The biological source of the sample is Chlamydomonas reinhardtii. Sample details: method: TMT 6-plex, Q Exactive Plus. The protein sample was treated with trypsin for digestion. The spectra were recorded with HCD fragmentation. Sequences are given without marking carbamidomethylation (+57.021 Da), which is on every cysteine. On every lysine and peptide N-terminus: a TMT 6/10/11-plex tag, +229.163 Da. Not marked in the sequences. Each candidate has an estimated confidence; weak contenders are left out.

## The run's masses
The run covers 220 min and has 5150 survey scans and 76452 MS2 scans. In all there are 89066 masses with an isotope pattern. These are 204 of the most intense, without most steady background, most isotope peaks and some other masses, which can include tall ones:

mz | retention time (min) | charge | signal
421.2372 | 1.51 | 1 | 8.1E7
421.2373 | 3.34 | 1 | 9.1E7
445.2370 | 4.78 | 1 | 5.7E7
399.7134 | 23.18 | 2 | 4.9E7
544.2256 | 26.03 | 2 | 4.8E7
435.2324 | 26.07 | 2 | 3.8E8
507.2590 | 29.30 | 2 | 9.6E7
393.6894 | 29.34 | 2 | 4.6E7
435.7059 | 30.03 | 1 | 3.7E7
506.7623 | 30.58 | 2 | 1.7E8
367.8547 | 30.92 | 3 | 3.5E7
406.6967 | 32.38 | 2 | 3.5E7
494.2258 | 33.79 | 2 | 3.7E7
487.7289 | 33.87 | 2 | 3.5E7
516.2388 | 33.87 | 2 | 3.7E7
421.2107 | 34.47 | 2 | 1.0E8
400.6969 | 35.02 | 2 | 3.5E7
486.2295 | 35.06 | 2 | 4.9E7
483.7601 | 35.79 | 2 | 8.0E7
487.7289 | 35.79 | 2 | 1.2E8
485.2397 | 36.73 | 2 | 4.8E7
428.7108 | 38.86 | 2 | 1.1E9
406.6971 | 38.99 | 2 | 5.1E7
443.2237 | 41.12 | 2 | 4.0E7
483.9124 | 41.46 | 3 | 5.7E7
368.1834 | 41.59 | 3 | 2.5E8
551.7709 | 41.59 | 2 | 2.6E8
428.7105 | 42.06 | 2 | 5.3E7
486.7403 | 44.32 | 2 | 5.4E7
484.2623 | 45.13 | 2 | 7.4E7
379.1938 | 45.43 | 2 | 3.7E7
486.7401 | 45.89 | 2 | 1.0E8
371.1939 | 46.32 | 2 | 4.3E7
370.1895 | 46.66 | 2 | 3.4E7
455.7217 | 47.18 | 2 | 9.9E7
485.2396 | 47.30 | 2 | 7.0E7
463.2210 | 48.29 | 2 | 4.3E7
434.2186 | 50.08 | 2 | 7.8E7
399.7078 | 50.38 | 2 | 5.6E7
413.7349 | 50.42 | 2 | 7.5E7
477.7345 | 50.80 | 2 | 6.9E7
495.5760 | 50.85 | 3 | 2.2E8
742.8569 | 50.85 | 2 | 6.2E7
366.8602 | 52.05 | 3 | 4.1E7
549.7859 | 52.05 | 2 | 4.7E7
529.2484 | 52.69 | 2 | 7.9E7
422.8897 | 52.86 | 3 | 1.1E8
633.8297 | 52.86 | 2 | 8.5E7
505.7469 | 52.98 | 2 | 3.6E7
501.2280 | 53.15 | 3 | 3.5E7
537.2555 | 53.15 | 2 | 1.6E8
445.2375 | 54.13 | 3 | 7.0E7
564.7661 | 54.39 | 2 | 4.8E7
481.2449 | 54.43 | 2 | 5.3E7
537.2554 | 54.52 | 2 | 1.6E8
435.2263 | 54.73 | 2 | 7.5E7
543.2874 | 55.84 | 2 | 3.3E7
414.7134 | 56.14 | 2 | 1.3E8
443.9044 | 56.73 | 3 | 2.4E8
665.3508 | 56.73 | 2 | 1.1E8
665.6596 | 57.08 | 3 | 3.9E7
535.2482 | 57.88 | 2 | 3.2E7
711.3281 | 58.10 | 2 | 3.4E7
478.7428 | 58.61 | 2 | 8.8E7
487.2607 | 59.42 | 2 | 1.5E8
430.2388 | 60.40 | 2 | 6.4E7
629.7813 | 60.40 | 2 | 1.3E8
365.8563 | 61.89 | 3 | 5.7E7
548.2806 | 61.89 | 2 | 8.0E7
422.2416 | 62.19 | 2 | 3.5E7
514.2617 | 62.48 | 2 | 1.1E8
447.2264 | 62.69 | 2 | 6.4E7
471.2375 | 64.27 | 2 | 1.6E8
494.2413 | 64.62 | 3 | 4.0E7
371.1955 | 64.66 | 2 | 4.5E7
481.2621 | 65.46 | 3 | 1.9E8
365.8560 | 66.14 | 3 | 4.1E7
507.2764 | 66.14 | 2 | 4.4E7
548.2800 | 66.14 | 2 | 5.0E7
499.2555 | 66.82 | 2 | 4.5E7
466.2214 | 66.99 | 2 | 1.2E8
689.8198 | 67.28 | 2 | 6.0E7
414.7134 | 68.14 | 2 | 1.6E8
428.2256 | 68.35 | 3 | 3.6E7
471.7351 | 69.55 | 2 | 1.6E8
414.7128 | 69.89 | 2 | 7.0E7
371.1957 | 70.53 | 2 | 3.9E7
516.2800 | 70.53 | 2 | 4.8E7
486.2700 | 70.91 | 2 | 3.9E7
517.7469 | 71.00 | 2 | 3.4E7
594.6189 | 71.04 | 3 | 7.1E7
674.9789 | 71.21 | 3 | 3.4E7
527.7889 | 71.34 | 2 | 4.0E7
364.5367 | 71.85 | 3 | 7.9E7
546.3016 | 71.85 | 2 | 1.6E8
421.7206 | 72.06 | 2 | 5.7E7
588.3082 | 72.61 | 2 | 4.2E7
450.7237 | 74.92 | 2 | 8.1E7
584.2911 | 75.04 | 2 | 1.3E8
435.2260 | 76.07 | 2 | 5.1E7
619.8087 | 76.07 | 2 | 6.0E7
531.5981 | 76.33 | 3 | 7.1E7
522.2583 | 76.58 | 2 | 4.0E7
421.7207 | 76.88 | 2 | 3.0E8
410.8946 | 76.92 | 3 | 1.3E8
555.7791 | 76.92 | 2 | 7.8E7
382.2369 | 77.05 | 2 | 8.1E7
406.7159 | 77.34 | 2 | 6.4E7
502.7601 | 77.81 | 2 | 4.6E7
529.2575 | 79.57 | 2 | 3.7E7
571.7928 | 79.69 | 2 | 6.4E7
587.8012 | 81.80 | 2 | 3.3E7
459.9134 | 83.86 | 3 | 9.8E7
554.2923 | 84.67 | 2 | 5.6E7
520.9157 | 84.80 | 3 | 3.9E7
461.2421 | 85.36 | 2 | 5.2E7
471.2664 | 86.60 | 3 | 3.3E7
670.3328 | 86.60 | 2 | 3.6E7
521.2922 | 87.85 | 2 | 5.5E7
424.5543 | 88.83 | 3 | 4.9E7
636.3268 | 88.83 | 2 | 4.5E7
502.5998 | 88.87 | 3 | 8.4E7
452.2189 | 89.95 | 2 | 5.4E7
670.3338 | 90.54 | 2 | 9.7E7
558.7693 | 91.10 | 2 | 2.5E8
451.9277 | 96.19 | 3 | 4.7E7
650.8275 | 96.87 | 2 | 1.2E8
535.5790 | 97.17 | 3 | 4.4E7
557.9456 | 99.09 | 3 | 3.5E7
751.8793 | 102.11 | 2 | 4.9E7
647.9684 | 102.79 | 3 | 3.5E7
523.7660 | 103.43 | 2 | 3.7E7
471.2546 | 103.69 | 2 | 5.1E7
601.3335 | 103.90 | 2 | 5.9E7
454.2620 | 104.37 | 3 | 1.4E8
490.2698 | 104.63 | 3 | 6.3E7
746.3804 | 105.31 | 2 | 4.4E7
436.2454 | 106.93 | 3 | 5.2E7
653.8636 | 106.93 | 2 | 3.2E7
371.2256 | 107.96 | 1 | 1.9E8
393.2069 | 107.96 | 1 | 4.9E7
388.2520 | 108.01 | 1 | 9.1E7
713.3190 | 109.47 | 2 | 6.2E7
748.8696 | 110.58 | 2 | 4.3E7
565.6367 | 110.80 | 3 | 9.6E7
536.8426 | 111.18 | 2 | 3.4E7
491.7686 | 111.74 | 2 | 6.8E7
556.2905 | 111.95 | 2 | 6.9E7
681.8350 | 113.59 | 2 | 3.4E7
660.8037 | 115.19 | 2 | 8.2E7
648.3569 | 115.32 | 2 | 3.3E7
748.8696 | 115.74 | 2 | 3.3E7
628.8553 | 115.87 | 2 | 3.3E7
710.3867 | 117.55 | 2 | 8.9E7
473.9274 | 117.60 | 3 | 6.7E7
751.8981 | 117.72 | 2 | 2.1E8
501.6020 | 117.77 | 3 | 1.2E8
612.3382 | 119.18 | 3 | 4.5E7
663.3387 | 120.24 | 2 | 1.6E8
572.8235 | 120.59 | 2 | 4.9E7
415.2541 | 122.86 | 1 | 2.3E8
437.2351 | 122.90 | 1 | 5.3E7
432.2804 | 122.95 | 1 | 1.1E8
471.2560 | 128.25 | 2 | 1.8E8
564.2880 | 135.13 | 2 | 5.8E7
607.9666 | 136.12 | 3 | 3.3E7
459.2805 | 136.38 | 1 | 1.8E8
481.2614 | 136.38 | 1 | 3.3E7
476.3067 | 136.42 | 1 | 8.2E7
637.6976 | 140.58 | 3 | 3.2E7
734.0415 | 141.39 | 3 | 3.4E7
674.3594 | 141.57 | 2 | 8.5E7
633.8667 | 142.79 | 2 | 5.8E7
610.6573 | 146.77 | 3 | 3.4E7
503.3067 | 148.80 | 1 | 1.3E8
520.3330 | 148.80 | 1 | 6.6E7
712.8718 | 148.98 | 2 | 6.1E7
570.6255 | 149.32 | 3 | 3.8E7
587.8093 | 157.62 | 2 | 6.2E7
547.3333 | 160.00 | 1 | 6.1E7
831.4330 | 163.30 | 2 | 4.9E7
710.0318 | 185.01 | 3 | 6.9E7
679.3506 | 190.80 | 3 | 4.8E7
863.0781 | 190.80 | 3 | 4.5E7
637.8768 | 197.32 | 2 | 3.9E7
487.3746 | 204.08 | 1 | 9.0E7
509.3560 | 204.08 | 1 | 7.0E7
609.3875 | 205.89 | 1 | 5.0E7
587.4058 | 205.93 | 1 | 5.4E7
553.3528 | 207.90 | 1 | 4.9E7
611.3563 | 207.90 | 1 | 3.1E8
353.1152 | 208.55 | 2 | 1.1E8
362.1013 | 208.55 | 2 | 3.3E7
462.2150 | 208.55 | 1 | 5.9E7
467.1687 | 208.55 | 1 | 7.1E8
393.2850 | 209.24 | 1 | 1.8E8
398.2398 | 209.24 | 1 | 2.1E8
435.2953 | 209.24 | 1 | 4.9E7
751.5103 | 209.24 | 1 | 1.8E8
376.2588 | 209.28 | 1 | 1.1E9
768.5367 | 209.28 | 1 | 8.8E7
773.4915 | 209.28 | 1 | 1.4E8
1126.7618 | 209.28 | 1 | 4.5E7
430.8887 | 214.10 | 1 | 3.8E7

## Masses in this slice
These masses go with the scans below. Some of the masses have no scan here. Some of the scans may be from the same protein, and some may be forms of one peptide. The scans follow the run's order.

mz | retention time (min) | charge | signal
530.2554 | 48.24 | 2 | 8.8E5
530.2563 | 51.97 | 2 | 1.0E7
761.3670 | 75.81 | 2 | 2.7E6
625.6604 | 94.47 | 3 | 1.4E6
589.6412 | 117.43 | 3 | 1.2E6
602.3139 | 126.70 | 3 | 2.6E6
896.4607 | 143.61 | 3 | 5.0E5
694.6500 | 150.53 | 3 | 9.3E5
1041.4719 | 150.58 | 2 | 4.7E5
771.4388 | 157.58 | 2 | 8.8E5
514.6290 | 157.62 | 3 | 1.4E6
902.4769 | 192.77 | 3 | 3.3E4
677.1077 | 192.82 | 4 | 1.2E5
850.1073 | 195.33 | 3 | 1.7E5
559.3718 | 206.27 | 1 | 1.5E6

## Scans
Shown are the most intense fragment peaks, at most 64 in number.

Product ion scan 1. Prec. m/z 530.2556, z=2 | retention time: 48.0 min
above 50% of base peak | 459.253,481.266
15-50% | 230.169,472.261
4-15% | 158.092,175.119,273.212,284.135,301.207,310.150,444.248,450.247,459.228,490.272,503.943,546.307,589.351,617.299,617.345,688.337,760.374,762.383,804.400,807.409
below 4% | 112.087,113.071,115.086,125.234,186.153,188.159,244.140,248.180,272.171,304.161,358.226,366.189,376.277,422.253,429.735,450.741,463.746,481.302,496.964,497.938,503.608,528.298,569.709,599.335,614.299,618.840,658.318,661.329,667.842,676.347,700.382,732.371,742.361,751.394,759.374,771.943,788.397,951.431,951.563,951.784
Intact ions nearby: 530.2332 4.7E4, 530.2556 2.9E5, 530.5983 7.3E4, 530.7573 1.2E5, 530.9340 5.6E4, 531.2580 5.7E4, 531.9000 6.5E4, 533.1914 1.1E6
Peptide call: AGTSATS[Phospho]R (80%) / AGTSAT[Phospho]SR (5%)
From: Uncharacterized protein (CHLRE_03g185150v5, A8IRJ4)
Identified fragments for the leading candidate: 481.266 = p-H3PO4++ | 230.169 = whole tag | 175.119 = y1 | 617.345 = b5 | 158.092 = y1-NH3 | 546.307 = b4 | 589.351 = a5 | 273.212 = a1 | 301.207 = b1 | 112.087 = imm R-NH3 | 599.335 = b5-H2O | 661.329 = y7-H3PO4 | 700.382 = b6-H2O | 244.140 = y2-H3PO4 | 528.298 = b4-H2O | 358.226 = b2

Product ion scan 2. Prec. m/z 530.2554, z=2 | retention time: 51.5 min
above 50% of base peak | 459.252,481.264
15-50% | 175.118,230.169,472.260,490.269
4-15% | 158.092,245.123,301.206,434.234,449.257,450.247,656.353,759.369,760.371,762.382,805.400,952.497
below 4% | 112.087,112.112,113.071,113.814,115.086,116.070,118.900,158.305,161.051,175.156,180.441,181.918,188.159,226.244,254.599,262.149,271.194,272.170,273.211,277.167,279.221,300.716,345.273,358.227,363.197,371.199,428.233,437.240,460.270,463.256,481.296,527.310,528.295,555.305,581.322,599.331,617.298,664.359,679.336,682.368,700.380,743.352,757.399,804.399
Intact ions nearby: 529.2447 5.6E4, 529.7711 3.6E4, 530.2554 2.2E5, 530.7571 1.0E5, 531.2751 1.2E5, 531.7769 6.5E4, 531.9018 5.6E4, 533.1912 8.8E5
Peptide call: AGTS[Phospho]ATSR (60%) / AGT[Phospho]SATSR (30%)
From: Uncharacterized protein (CHLRE_03g185150v5, A8IRJ4)
Identified fragments for the leading candidate: 481.264 = p-H3PO4++ | 175.118 = y1 | 230.169 = whole tag | 301.206 = b1 | 245.123 = y2-NH3 | 158.092 = y1-NH3 | 434.234 = y4 | 273.211 = a1 | 599.331 = b5-H3PO4 | 700.380 = b6-H3PO4 | 262.149 = y2 | 528.295 = b4-H3PO4 | 363.197 = y3 | 112.087 = imm R-NH3 | 358.227 = b2

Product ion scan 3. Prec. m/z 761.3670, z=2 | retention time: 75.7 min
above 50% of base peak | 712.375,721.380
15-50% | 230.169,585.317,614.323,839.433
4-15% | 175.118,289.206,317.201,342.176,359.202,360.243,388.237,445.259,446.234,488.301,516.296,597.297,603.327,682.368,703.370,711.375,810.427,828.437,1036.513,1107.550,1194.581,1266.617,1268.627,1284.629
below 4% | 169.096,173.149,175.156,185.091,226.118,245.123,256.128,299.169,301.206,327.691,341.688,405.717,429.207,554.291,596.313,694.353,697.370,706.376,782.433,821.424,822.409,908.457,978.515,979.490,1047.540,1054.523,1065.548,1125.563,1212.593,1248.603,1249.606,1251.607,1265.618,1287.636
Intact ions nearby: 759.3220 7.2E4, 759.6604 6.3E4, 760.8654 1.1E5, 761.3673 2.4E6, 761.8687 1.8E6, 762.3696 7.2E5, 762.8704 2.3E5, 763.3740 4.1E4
Peptide call: SAGAS[Phospho]PQPASPSR (99%)
From: Uncharacterized protein (CHLRE_03g185150v5, A8IRJ4)
Identified fragments: 712.375 = p-H3PO4++ | 839.433 = y8 | 585.317 = b5-H3PO4 | 230.169 = whole tag | 614.323 = y6 | 810.427 = b7-H3PO4 | 317.201 = b1 | 445.259 = b3 | 342.176 = y3-NH3 | 388.237 = b2 | 516.296 = b4 | 359.202 = y3 | 175.118 = y1 | 597.297 = y6-NH3 | 1107.550 = y12-H3PO4 | 1036.513 = y11-H3PO4 | 488.301 = a4 | 289.206 = a1 | 682.368 = b6-H3PO4 | 360.243 = a2 | 446.234 = y4 | 1065.548 = b10-H3PO4 | 429.207 = y4-NH3 | 226.118 = internal PQ | 821.424 = y8-H2O | 256.128 = internal PAS | 979.490 = y10-H3PO4 | 978.515 = b9-H3PO4 | 908.457 = y9-H3PO4 | 185.091 = internal SP | 596.313 = y6-H2O | 822.409 = y8-NH3 | 169.096 = internal PA | 245.123 = y2-NH3

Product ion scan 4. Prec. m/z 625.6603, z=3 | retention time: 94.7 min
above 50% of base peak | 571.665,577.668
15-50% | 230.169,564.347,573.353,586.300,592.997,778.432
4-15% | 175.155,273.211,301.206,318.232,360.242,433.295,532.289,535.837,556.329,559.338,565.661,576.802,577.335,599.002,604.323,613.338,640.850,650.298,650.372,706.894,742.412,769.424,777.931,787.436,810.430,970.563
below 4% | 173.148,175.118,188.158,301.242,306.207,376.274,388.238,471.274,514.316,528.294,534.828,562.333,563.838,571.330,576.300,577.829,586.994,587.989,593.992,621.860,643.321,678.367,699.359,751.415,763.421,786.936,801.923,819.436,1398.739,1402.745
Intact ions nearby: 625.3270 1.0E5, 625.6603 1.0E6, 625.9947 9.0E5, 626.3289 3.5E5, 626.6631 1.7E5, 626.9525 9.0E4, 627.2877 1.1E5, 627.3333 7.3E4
Peptide call: ASM[Oxidation]DGPGKGS[Phospho]GK (95%)
From: PAS domain-containing protein (CHLRE_17g708000v5, A0A2K3CPE2)
Identified fragments: 564.347 = y8-H3PO4++ | 230.169 = whole tag | 586.300 = b4-CH4SO | 592.997 = p-H3PO4+++ | 301.206 = b1 | 433.295 = y2 | 559.338 = y4-H3PO4 | 604.323 = p-CH4SO+++ | 650.298 = b4 | 273.211 = a1 | 360.242 = a2 | 535.837 = y7-H3PO4++ | 613.338 = y8++ | 643.321 = b5-CH4SO | 388.238 = b2 | 376.274 = y1 | 471.274 = b3-CH4SO | 621.860 = y9-H3PO4++

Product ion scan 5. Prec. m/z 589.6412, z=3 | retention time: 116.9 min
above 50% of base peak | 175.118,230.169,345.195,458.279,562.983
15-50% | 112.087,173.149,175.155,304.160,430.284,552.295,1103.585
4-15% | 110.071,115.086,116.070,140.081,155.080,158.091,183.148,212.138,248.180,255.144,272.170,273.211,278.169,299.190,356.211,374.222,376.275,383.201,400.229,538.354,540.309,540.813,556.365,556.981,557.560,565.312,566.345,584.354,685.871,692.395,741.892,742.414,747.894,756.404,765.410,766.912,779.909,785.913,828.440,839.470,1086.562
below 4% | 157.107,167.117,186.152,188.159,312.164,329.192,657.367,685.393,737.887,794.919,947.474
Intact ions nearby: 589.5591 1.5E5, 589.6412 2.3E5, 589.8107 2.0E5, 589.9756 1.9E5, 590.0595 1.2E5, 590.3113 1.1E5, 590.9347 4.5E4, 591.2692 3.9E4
Peptide call: S[Phospho]GPLPSEKEER (99%)
From: Uncharacterized protein (CHLRE_03g185150v5, A8IRJ4)
Identified fragments: 230.169 = whole tag | 175.118 = y1 | 304.160 = y2 | 1103.585 = y7 | 552.295 = y7++ | 112.087 = imm R-NH3 | 158.091 = y1-NH3 | 356.211 = b2-H3PO4 | 556.981 = p-H3PO4+++ | 1086.562 = y7-NH3 | 566.345 = b4-H3PO4 | 685.871 = y10++ | 657.367 = y9++ | 157.107 = y1-H2O

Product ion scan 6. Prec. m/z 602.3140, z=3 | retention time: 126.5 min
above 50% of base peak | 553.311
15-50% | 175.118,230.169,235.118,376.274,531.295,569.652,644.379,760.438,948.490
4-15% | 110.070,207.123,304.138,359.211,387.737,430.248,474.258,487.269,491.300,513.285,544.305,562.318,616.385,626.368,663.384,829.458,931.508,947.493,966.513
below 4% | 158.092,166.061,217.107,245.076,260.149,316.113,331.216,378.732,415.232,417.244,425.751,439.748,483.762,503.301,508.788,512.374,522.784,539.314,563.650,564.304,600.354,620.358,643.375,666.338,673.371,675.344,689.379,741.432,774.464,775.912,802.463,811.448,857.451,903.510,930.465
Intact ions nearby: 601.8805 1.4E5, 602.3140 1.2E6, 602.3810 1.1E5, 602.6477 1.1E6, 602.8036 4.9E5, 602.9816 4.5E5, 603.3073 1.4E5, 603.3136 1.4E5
Peptide call: EATLPHS[Phospho]PTADK (99%)
From: PAS domain-containing protein (CHLRE_17g708000v5, A0A2K3CPE2)
Identified fragments: 644.379 = b4 | 531.295 = b3 | 376.274 = y1 | 230.169 = whole tag | 760.438 = y5 | 235.118 = internal PH | 569.652 = p-H3PO4+++ | 829.458 = y6-H3PO4 | 491.300 = y2 | 626.368 = b4-H2O | 513.285 = b3-H2O | 430.248 = b2 | 474.258 = b7-H3PO4++ | 616.385 = a4 | 663.384 = y4 | 110.070 = imm H | 966.513 = y7-H3PO4 | 207.123 = internal PH-CO | 359.211 = b1 | 483.762 = y7-H3PO4++ | 503.301 = a3 | 415.232 = y6-H3PO4++ | 439.748 = b6++ | 522.784 = b8-H3PO4++ | 741.432 = b5 | 331.216 = a1 | 666.338 = b11-H3PO4++

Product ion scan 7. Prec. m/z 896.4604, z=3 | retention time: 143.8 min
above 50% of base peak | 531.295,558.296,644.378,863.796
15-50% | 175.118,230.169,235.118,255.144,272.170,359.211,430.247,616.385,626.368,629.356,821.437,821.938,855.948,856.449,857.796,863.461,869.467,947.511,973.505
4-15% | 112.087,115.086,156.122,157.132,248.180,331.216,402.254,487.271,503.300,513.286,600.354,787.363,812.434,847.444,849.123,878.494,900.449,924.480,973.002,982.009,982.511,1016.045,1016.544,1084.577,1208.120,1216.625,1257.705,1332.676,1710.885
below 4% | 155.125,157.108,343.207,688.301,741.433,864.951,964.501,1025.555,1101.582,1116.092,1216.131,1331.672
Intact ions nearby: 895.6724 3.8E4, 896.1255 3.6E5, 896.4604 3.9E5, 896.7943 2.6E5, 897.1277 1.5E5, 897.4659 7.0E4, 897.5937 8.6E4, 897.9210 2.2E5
Peptide call: EATLPHS[Phospho]PTADKLGGDGGTAPR as its M+1 isotope (98%)
From: PAS domain-containing protein (CHLRE_17g708000v5, A0A2K3CPE2)
Identified fragments: 863.796 = p-H3PO4+++ iso1 | 558.296 = y6 | 644.378 = b4 | 531.295 = b3 | 230.169 = whole tag | 629.356 = y11++ | 235.118 = internal PH | 863.461 = p-H3PO4+++ | 821.938 = y15++ iso1 | 856.449 = y16-H3PO4++ iso1 | 821.437 = y15++ | 855.948 = y16-H3PO4++ | 430.247 = b2 | 359.211 = b1 | 973.505 = y18-H3PO4++ iso1 | 255.144 = y2-NH3 | 626.368 = b4-H2O | 175.118 = y1 | 616.385 = a4 | 947.511 = b7-H3PO4 | 272.170 = y2 | 973.002 = y18-H3PO4++ | 787.363 = y9 | 513.286 = b3-H2O | 1257.705 = y11 | 1016.544 = b16-H3PO4++ iso1 | 331.216 = a1 | 924.480 = y17-H3PO4++ | 112.087 = imm R-NH3 | 900.449 = y10 | 1710.885 = y16-H3PO4 | 503.300 = a3 | 878.494 = b6 | 1016.045 = b16-H3PO4++ | 812.434 = y15-H2O++ | 402.254 = a2 | 1332.676 = b11-H3PO4 iso1 | 157.108 = y1-H2O | 741.433 = b5 | 1331.672 = b11-H3PO4 | 343.207 = y3

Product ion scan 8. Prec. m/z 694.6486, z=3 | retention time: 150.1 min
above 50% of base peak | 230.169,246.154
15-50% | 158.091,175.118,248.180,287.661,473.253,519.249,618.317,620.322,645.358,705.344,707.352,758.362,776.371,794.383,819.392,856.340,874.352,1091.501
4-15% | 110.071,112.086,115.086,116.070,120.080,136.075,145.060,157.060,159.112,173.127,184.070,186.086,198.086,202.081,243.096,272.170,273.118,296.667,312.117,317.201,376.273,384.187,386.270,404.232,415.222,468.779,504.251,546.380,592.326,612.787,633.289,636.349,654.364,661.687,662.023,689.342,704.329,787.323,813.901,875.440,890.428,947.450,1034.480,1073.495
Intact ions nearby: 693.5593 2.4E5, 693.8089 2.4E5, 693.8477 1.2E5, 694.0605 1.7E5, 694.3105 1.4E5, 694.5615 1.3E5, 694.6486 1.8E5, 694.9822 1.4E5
Peptide call: SSS[Phospho]FSSVGSGANSVASDAR (90%) / SSSFS[Phospho]SVGSGANSVASDAR (5%)
From: PAS domain-containing protein (CHLRE_17g708000v5, A0A2K3CPE2)
Identified fragments for the leading candidate: 246.154 = y2 | 230.169 = whole tag | 175.118 = y1 | 519.249 = y5 | 158.091 = y1-NH3 | 620.322 = b4-H3PO4 | 473.253 = b3-H3PO4 | 705.344 = y7 | 874.352 = b6-H2O | 1091.501 = y12 | 618.317 = y6 | 794.383 = b6-H3PO4 | 707.352 = b5-H3PO4 | 819.392 = y8 | 120.080 = imm F | 202.081 = internal NS | 947.450 = y10 | 317.201 = b1 | 112.086 = imm R-NH3 | 184.070 = internal NS-H2O | 787.323 = b5-H2O | 890.428 = y9 | 404.232 = b2 | 273.118 = internal ANS | 145.060 = internal GS | 1073.495 = y12-H2O | 186.086 = internal AN | 1034.480 = y11

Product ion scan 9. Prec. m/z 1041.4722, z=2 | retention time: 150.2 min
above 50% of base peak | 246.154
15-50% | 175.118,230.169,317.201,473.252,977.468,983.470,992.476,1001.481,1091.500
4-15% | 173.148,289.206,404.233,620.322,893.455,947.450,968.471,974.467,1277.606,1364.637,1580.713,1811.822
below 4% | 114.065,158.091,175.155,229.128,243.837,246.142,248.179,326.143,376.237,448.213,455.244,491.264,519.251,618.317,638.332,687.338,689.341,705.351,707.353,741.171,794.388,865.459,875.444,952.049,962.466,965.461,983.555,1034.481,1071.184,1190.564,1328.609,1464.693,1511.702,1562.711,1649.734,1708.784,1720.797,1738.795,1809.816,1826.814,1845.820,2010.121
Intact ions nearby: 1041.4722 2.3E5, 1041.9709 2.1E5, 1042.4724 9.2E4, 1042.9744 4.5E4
The same neutral mass as scan 8, in a different charge state and at about the same time. Recurring here: scan 8's y1, y2, y5, y6, y7, y10, y11 and y12.
Peptide call: SSS[Phospho]FSSVGSGANSVASDAR (55%) / SSSFS[Phospho]SVGSGANSVASDAR (40%)
From: PAS domain-containing protein (CHLRE_17g708000v5, A0A2K3CPE2)
Identified fragments for the leading candidate: 246.154 = y2 | 992.476 = p-H3PO4++ | 230.169 = whole tag | 175.118 = y1 | 1091.500 = y12 | 317.201 = b1 | 473.252 = b3-H3PO4 | 620.322 = b4-H3PO4 | 1277.606 = y14 | 1364.637 = y15 | 404.233 = b2 | 947.450 = y10 | 893.455 = b7-H3PO4 | 289.206 = a1 | 1580.713 = y17-H3PO4 | 1190.564 = y13 | 519.251 = y5 | 1511.702 = y16 | 1738.795 = b17-H3PO4 | 1034.481 = y11 | 158.091 = y1-NH3 | 707.353 = b5-H3PO4 | 618.317 = y6 | 376.237 = a2 | 705.351 = y7 | 229.128 = y2-NH3 | 794.388 = b6-H3PO4 | 448.213 = y4 | 687.338 = y7-H2O

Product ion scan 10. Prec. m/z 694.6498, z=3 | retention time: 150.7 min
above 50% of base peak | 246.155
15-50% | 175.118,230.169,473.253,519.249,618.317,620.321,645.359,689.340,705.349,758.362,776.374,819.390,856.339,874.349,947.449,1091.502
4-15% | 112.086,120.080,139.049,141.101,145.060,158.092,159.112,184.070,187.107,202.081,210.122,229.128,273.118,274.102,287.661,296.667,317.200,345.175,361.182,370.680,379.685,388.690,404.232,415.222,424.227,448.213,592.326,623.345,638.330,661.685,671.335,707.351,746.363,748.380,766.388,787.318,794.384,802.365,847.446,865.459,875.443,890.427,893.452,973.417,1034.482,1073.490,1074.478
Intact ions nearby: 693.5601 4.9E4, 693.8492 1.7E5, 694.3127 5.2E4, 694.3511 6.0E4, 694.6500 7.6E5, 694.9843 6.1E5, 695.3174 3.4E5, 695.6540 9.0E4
Same precursor as scan 8. The peaks in common include that scan's y5, y6, y7, y8, y9, y10, y11 and y12.
Peptide call: SSS[Phospho]FSSVGSGANSVASDAR (65%) / SSSFS[Phospho]SVGSGANSVASDAR (30%)
From: PAS domain-containing protein (CHLRE_17g708000v5, A0A2K3CPE2)
Identified fragments for the leading candidate: 246.155 = y2 | 519.249 = y5 | 620.321 = b4-H3PO4 | 1091.502 = y12 | 819.390 = y8 | 705.349 = y7 | 473.253 = b3-H3PO4 | 874.349 = b6-H2O | 175.118 = y1 | 618.317 = y6 | 230.169 = whole tag | 947.449 = y10 | 794.384 = b6-H3PO4 | 787.318 = b5-H2O | 202.081 = internal NS | 1034.482 = y11 | 120.080 = imm F | 159.112 = internal SV-CO | 707.351 = b5-H3PO4 | 448.213 = y4 | 317.200 = b1 | 890.427 = y9 | 184.070 = internal NS-H2O | 158.092 = y1-NH3 | 1073.490 = y12-H2O | 802.365 = y8-NH3 | 145.060 = internal GS | 187.107 = internal SV | 229.128 = y2-NH3 | 404.232 = b2 | 1074.478 = y12-NH3 | 273.118 = internal ANS | 893.452 = b7-H3PO4 | 345.175 = internal SVAS | 112.086 = imm R-NH3 | 973.417 = b7-H2O | 361.182 = y3 | 274.102 = internal ASD

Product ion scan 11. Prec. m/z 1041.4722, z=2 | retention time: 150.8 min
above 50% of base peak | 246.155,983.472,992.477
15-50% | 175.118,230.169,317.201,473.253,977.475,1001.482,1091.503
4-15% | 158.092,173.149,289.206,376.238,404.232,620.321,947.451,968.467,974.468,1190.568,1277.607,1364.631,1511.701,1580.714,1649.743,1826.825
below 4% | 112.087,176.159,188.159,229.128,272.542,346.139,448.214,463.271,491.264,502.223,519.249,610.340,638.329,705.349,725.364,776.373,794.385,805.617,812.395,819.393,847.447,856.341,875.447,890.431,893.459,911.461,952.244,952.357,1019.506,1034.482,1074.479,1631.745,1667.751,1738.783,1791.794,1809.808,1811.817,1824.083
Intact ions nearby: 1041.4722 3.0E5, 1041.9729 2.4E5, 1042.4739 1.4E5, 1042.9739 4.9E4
Same neutral mass as scan 8, in a different charge state. Shared peaks include scan 8's y2, y5, y7, y8, y9, y10, y11 and y12.
Peptide call: SSS[Phospho]FSSVGSGANSVASDAR (55%) / SSSFS[Phospho]SVGSGANSVASDAR (20%) / SSSFSS[Phospho]VGSGANSVASDAR (20%)
From: PAS domain-containing protein (CHLRE_17g708000v5, A0A2K3CPE2)
Identified fragments for the leading candidate: 246.155 = y2 | 992.477 = p-H3PO4++ | 230.169 = whole tag | 317.201 = b1 | 175.118 = y1 | 473.253 = b3-H3PO4 | 1091.503 = y12 | 289.206 = a1 | 404.232 = b2 | 620.321 = b4-H3PO4 | 158.092 = y1-NH3 | 1277.607 = y14 | 1580.714 = y17-H3PO4 | 376.238 = a2 | 1190.568 = y13 | 1364.631 = y15 | 947.451 = y10 | 1511.701 = y16 | 519.249 = y5 | 229.128 = y2-NH3 | 794.385 = b6-H3PO4 | 893.459 = b7-H3PO4 | 1074.479 = y12-NH3 | 1034.482 = y11 | 819.393 = y8 | 112.087 = imm R-NH3 | 890.431 = y9 | 1667.751 = y18-H3PO4 | 502.223 = y5-NH3 | 448.214 = y4 | 705.349 = y7

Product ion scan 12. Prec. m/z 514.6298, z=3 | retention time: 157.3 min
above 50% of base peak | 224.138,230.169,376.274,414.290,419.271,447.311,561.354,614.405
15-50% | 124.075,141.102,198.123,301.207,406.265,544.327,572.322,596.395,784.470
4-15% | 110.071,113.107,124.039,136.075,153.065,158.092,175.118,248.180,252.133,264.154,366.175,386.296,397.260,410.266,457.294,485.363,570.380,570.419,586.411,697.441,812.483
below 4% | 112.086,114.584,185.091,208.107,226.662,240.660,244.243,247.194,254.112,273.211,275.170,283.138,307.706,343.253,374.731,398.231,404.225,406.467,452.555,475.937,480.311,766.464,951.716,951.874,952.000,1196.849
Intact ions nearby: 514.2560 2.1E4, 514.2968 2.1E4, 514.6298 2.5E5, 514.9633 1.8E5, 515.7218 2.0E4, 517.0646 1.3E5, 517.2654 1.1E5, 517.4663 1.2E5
Peptide call: ALVTTS[Phospho]VNAK (65%) / ALVTT[Phospho]SVNAK (35%)
From: PAS domain-containing protein (CHLRE_17g708000v5, A0A2K3CPE2)
Identified fragments for the leading candidate: 414.290 = b2 | 561.354 = y3 | 376.274 = y1 | 447.311 = y2 | 230.169 = whole tag | 614.405 = b4 | 544.327 = y3-NH3 | 301.207 = b1 | 596.395 = b4-H2O | 784.470 = b6-H3PO4 | 485.363 = a3 | 386.296 = a2 | 697.441 = b5-H2O | 586.411 = a4 | 273.211 = a1

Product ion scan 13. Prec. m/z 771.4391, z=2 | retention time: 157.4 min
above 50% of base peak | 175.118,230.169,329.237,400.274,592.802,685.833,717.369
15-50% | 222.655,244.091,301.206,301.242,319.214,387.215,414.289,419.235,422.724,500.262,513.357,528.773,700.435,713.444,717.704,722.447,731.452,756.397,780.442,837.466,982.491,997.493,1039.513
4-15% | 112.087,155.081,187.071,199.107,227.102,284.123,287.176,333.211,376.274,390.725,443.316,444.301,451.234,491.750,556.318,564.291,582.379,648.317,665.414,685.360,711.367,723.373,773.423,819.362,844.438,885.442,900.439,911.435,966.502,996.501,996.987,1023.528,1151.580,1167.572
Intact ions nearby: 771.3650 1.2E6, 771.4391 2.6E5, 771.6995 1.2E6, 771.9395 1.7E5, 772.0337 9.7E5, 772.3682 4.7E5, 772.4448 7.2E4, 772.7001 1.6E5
Peptide call: ALVT[Phospho]TSVNAK (35%) / ALVTT[Phospho]SVNAK (35%) / ALVTTS[Phospho]VNAK (15%)
From: PAS domain-containing protein (CHLRE_17g708000v5, A0A2K3CPE2)
Identified fragments for the leading candidate: 230.169 = whole tag | 513.357 = b3 | 414.289 = b2 | 301.206 = b1 | 722.447 = p-H3PO4++ | 376.274 = y1

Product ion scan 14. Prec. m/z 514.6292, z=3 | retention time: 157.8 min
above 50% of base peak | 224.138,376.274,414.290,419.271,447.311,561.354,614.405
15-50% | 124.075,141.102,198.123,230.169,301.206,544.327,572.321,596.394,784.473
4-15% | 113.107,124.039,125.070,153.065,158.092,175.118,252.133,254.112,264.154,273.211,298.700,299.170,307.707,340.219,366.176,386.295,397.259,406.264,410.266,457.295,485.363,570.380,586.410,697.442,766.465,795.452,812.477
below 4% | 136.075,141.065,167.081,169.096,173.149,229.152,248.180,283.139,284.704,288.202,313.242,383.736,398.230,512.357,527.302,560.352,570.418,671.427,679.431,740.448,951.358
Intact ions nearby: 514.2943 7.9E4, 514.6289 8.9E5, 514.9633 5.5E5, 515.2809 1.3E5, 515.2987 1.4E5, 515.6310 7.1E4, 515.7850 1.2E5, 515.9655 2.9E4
Peptide call: ALVTTS[Phospho]VNAK (65%) / ALVTT[Phospho]SVNAK (30%)
From: PAS domain-containing protein (CHLRE_17g708000v5, A0A2K3CPE2)
Identified fragments for the leading candidate: 561.354 = y3 | 414.290 = b2 | 376.274 = y1 | 447.311 = y2 | 614.405 = b4 | 230.169 = whole tag | 301.206 = b1 | 544.327 = y3-NH3 | 784.473 = b6-H3PO4 | 596.394 = b4-H2O | 485.363 = a3 | 697.442 = b5-H2O | 386.295 = a2 | 273.211 = a1 | 586.410 = a4

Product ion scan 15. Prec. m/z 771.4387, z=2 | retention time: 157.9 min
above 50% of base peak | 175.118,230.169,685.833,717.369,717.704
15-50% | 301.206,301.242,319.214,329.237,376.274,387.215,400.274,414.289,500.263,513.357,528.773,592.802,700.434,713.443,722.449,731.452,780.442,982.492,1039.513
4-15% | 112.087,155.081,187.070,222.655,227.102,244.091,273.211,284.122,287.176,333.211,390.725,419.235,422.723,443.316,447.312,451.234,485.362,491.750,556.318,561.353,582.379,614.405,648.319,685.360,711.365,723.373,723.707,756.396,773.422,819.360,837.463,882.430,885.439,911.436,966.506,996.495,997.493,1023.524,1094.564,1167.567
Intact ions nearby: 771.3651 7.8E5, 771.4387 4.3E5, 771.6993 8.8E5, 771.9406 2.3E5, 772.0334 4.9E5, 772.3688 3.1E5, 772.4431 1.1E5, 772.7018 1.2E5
Peptide call: ALVTT[Phospho]SVNAK (65%) / ALVTTS[Phospho]VNAK (30%)
From: PAS domain-containing protein (CHLRE_17g708000v5, A0A2K3CPE2)
Identified fragments for the leading candidate: 230.169 = whole tag | 513.357 = b3 | 414.289 = b2 | 301.206 = b1 | 722.449 = p-H3PO4++ | 376.274 = y1 | 273.211 = a1 | 561.353 = y3 | 614.405 = b4 | 485.362 = a3 | 911.436 = y6-NH3 | 447.312 = y2

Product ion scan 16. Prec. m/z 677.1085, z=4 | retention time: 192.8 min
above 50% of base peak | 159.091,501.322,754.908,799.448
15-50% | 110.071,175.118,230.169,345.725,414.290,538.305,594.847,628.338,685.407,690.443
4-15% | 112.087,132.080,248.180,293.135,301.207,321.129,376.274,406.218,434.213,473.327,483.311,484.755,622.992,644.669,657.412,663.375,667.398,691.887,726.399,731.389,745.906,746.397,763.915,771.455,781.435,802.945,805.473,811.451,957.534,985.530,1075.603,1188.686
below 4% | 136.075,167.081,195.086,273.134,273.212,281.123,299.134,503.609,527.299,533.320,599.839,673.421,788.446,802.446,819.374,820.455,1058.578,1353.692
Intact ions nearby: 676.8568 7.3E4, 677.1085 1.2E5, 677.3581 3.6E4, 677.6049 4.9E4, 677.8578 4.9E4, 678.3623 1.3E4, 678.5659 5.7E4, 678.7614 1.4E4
Peptide call: ALSPSNWLGS[Phospho]GHLGNVDTGKR as its M+1 isotope (99%)
From: PAS domain-containing protein (CHLRE_17g708000v5, A0A2K3CPE2)
Identified fragments: 159.091 = imm W | 799.448 = b6 | 501.322 = b3 | 754.908 = y13-H3PO4++ | 345.725 = y4++ | 538.305 = y8++ | 230.169 = whole tag | 594.847 = y9++ | 414.290 = b2 | 175.118 = y1 | 685.407 = b5 | 690.443 = y4 | 110.071 = imm H | 811.451 = y14-H3PO4++ | 301.207 = b1 | 771.455 = a6 | 1075.603 = y8 | 957.534 = a7 | 985.530 = b7 | 667.398 = b5-H2O | 663.375 = y10++ | 483.311 = b3-H2O | 473.327 = a3 | 691.887 = y11++ | 1188.686 = y9 | 657.412 = a5 | 726.399 = y12-H3PO4++ | 112.087 = imm R-NH3 | 805.473 = y5 | 781.435 = b6-H2O | 273.212 = a1 | 673.421 = y4-NH3 | 281.123 = internal PSN-H2O | 1058.578 = y8-NH3 | 299.134 = internal PSN | 195.086 = internal GH | 788.446 = y5-NH3

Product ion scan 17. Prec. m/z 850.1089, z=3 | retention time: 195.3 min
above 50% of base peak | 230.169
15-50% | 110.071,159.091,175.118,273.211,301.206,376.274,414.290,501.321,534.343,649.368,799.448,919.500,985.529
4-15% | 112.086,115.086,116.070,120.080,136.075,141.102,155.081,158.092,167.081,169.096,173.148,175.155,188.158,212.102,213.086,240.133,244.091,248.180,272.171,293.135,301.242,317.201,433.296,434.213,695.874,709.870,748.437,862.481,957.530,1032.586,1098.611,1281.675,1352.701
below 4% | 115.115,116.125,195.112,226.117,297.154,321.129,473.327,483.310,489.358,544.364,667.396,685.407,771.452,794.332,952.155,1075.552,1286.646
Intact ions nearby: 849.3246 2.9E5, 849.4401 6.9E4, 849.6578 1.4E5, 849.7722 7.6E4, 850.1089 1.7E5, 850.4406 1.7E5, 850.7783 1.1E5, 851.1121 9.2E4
Peptide call: ALSPSNWLGS[Phospho]GHLGNVDTGK (90%)
From: PAS domain-containing protein (CHLRE_17g708000v5, A0A2K3CPE2)
Identified fragments: 230.169 = whole tag | 919.500 = y7 | 799.448 = b6 | 534.343 = y3 | 110.071 = imm H | 376.274 = y1 | 501.321 = b3 | 159.091 = imm W | 301.206 = b1 | 414.290 = b2 | 985.529 = b7 | 273.211 = a1 | 649.368 = y4 | 957.530 = a7 | 433.296 = y2 | 1098.611 = b8 | 1032.586 = y8 | 1281.675 = b11-H3PO4 | 748.437 = y5 | 862.481 = y6 | 1352.701 = y12-H3PO4 | 709.870 = b12-H3PO4++ | 483.310 = b3-H2O | 667.396 = b5-H2O | 771.452 = a6 | 473.327 = a3 | 685.407 = b5 | 1075.552 = y19-H3PO4++

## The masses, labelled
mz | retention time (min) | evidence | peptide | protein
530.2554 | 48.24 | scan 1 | AGTSATS[Phospho]R (site uncertain) | Uncharacterized protein (A8IRJ4)
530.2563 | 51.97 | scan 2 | AGTS[Phospho]ATSR (site uncertain) | Uncharacterized protein (A8IRJ4)
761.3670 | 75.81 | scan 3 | SAGAS[Phospho]PQPASPSR | Uncharacterized protein (A8IRJ4)
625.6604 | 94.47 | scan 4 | ASM[Oxidation]DGPGKGS[Phospho]GK | PAS domain-containing protein (A0A2K3CPE2)
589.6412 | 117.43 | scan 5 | S[Phospho]GPLPSEKEER | Uncharacterized protein (A8IRJ4)
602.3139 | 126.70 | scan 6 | EATLPHS[Phospho]PTADK | PAS domain-containing protein (A0A2K3CPE2)
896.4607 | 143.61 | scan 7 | EATLPHS[Phospho]PTADKLGGDGGTAPR as its M+1 isotope | PAS domain-containing protein (A0A2K3CPE2)
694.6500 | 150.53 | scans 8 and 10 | SSS[Phospho]FSSVGSGANSVASDAR (site uncertain) | PAS domain-containing protein (A0A2K3CPE2)
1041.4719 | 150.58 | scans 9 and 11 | SSS[Phospho]FSSVGSGANSVASDAR (site uncertain) | PAS domain-containing protein (A0A2K3CPE2)
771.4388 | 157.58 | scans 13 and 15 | ALVTT[Phospho]SVNAK (site uncertain) | PAS domain-containing protein (A0A2K3CPE2)
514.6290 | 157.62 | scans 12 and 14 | ALVTTS[Phospho]VNAK (site uncertain) | PAS domain-containing protein (A0A2K3CPE2)
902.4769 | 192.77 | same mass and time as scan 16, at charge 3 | ALSPSNWLGS[Phospho]GHLGNVDTGKR as its M+1 isotope | PAS domain-containing protein (A0A2K3CPE2)
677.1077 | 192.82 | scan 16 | ALSPSNWLGS[Phospho]GHLGNVDTGKR as its M+1 isotope | PAS domain-containing protein (A0A2K3CPE2)
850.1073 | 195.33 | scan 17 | ALSPSNWLGS[Phospho]GHLGNVDTGK | PAS domain-containing protein (A0A2K3CPE2)
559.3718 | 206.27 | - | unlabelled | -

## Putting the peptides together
- Scans 1, 2, 3 and 5: 3 peptides of Uncharacterized protein (CHLRE_03g185150v5, A8IRJ4). These scans cover residues 154-174 and 331-341 of its 344 residues.
- Scans 4, 6, 7, 8, 9, 10, 11, 12, 13, 14, 15, 16 and 17: 7 peptides of PAS domain-containing protein (CHLRE_17g708000v5, A0A2K3CPE2). These scans cover residues 8-26, 1247-1256, 1285-1306, 1762-1782 and 2095-2106 of its 2126 residues.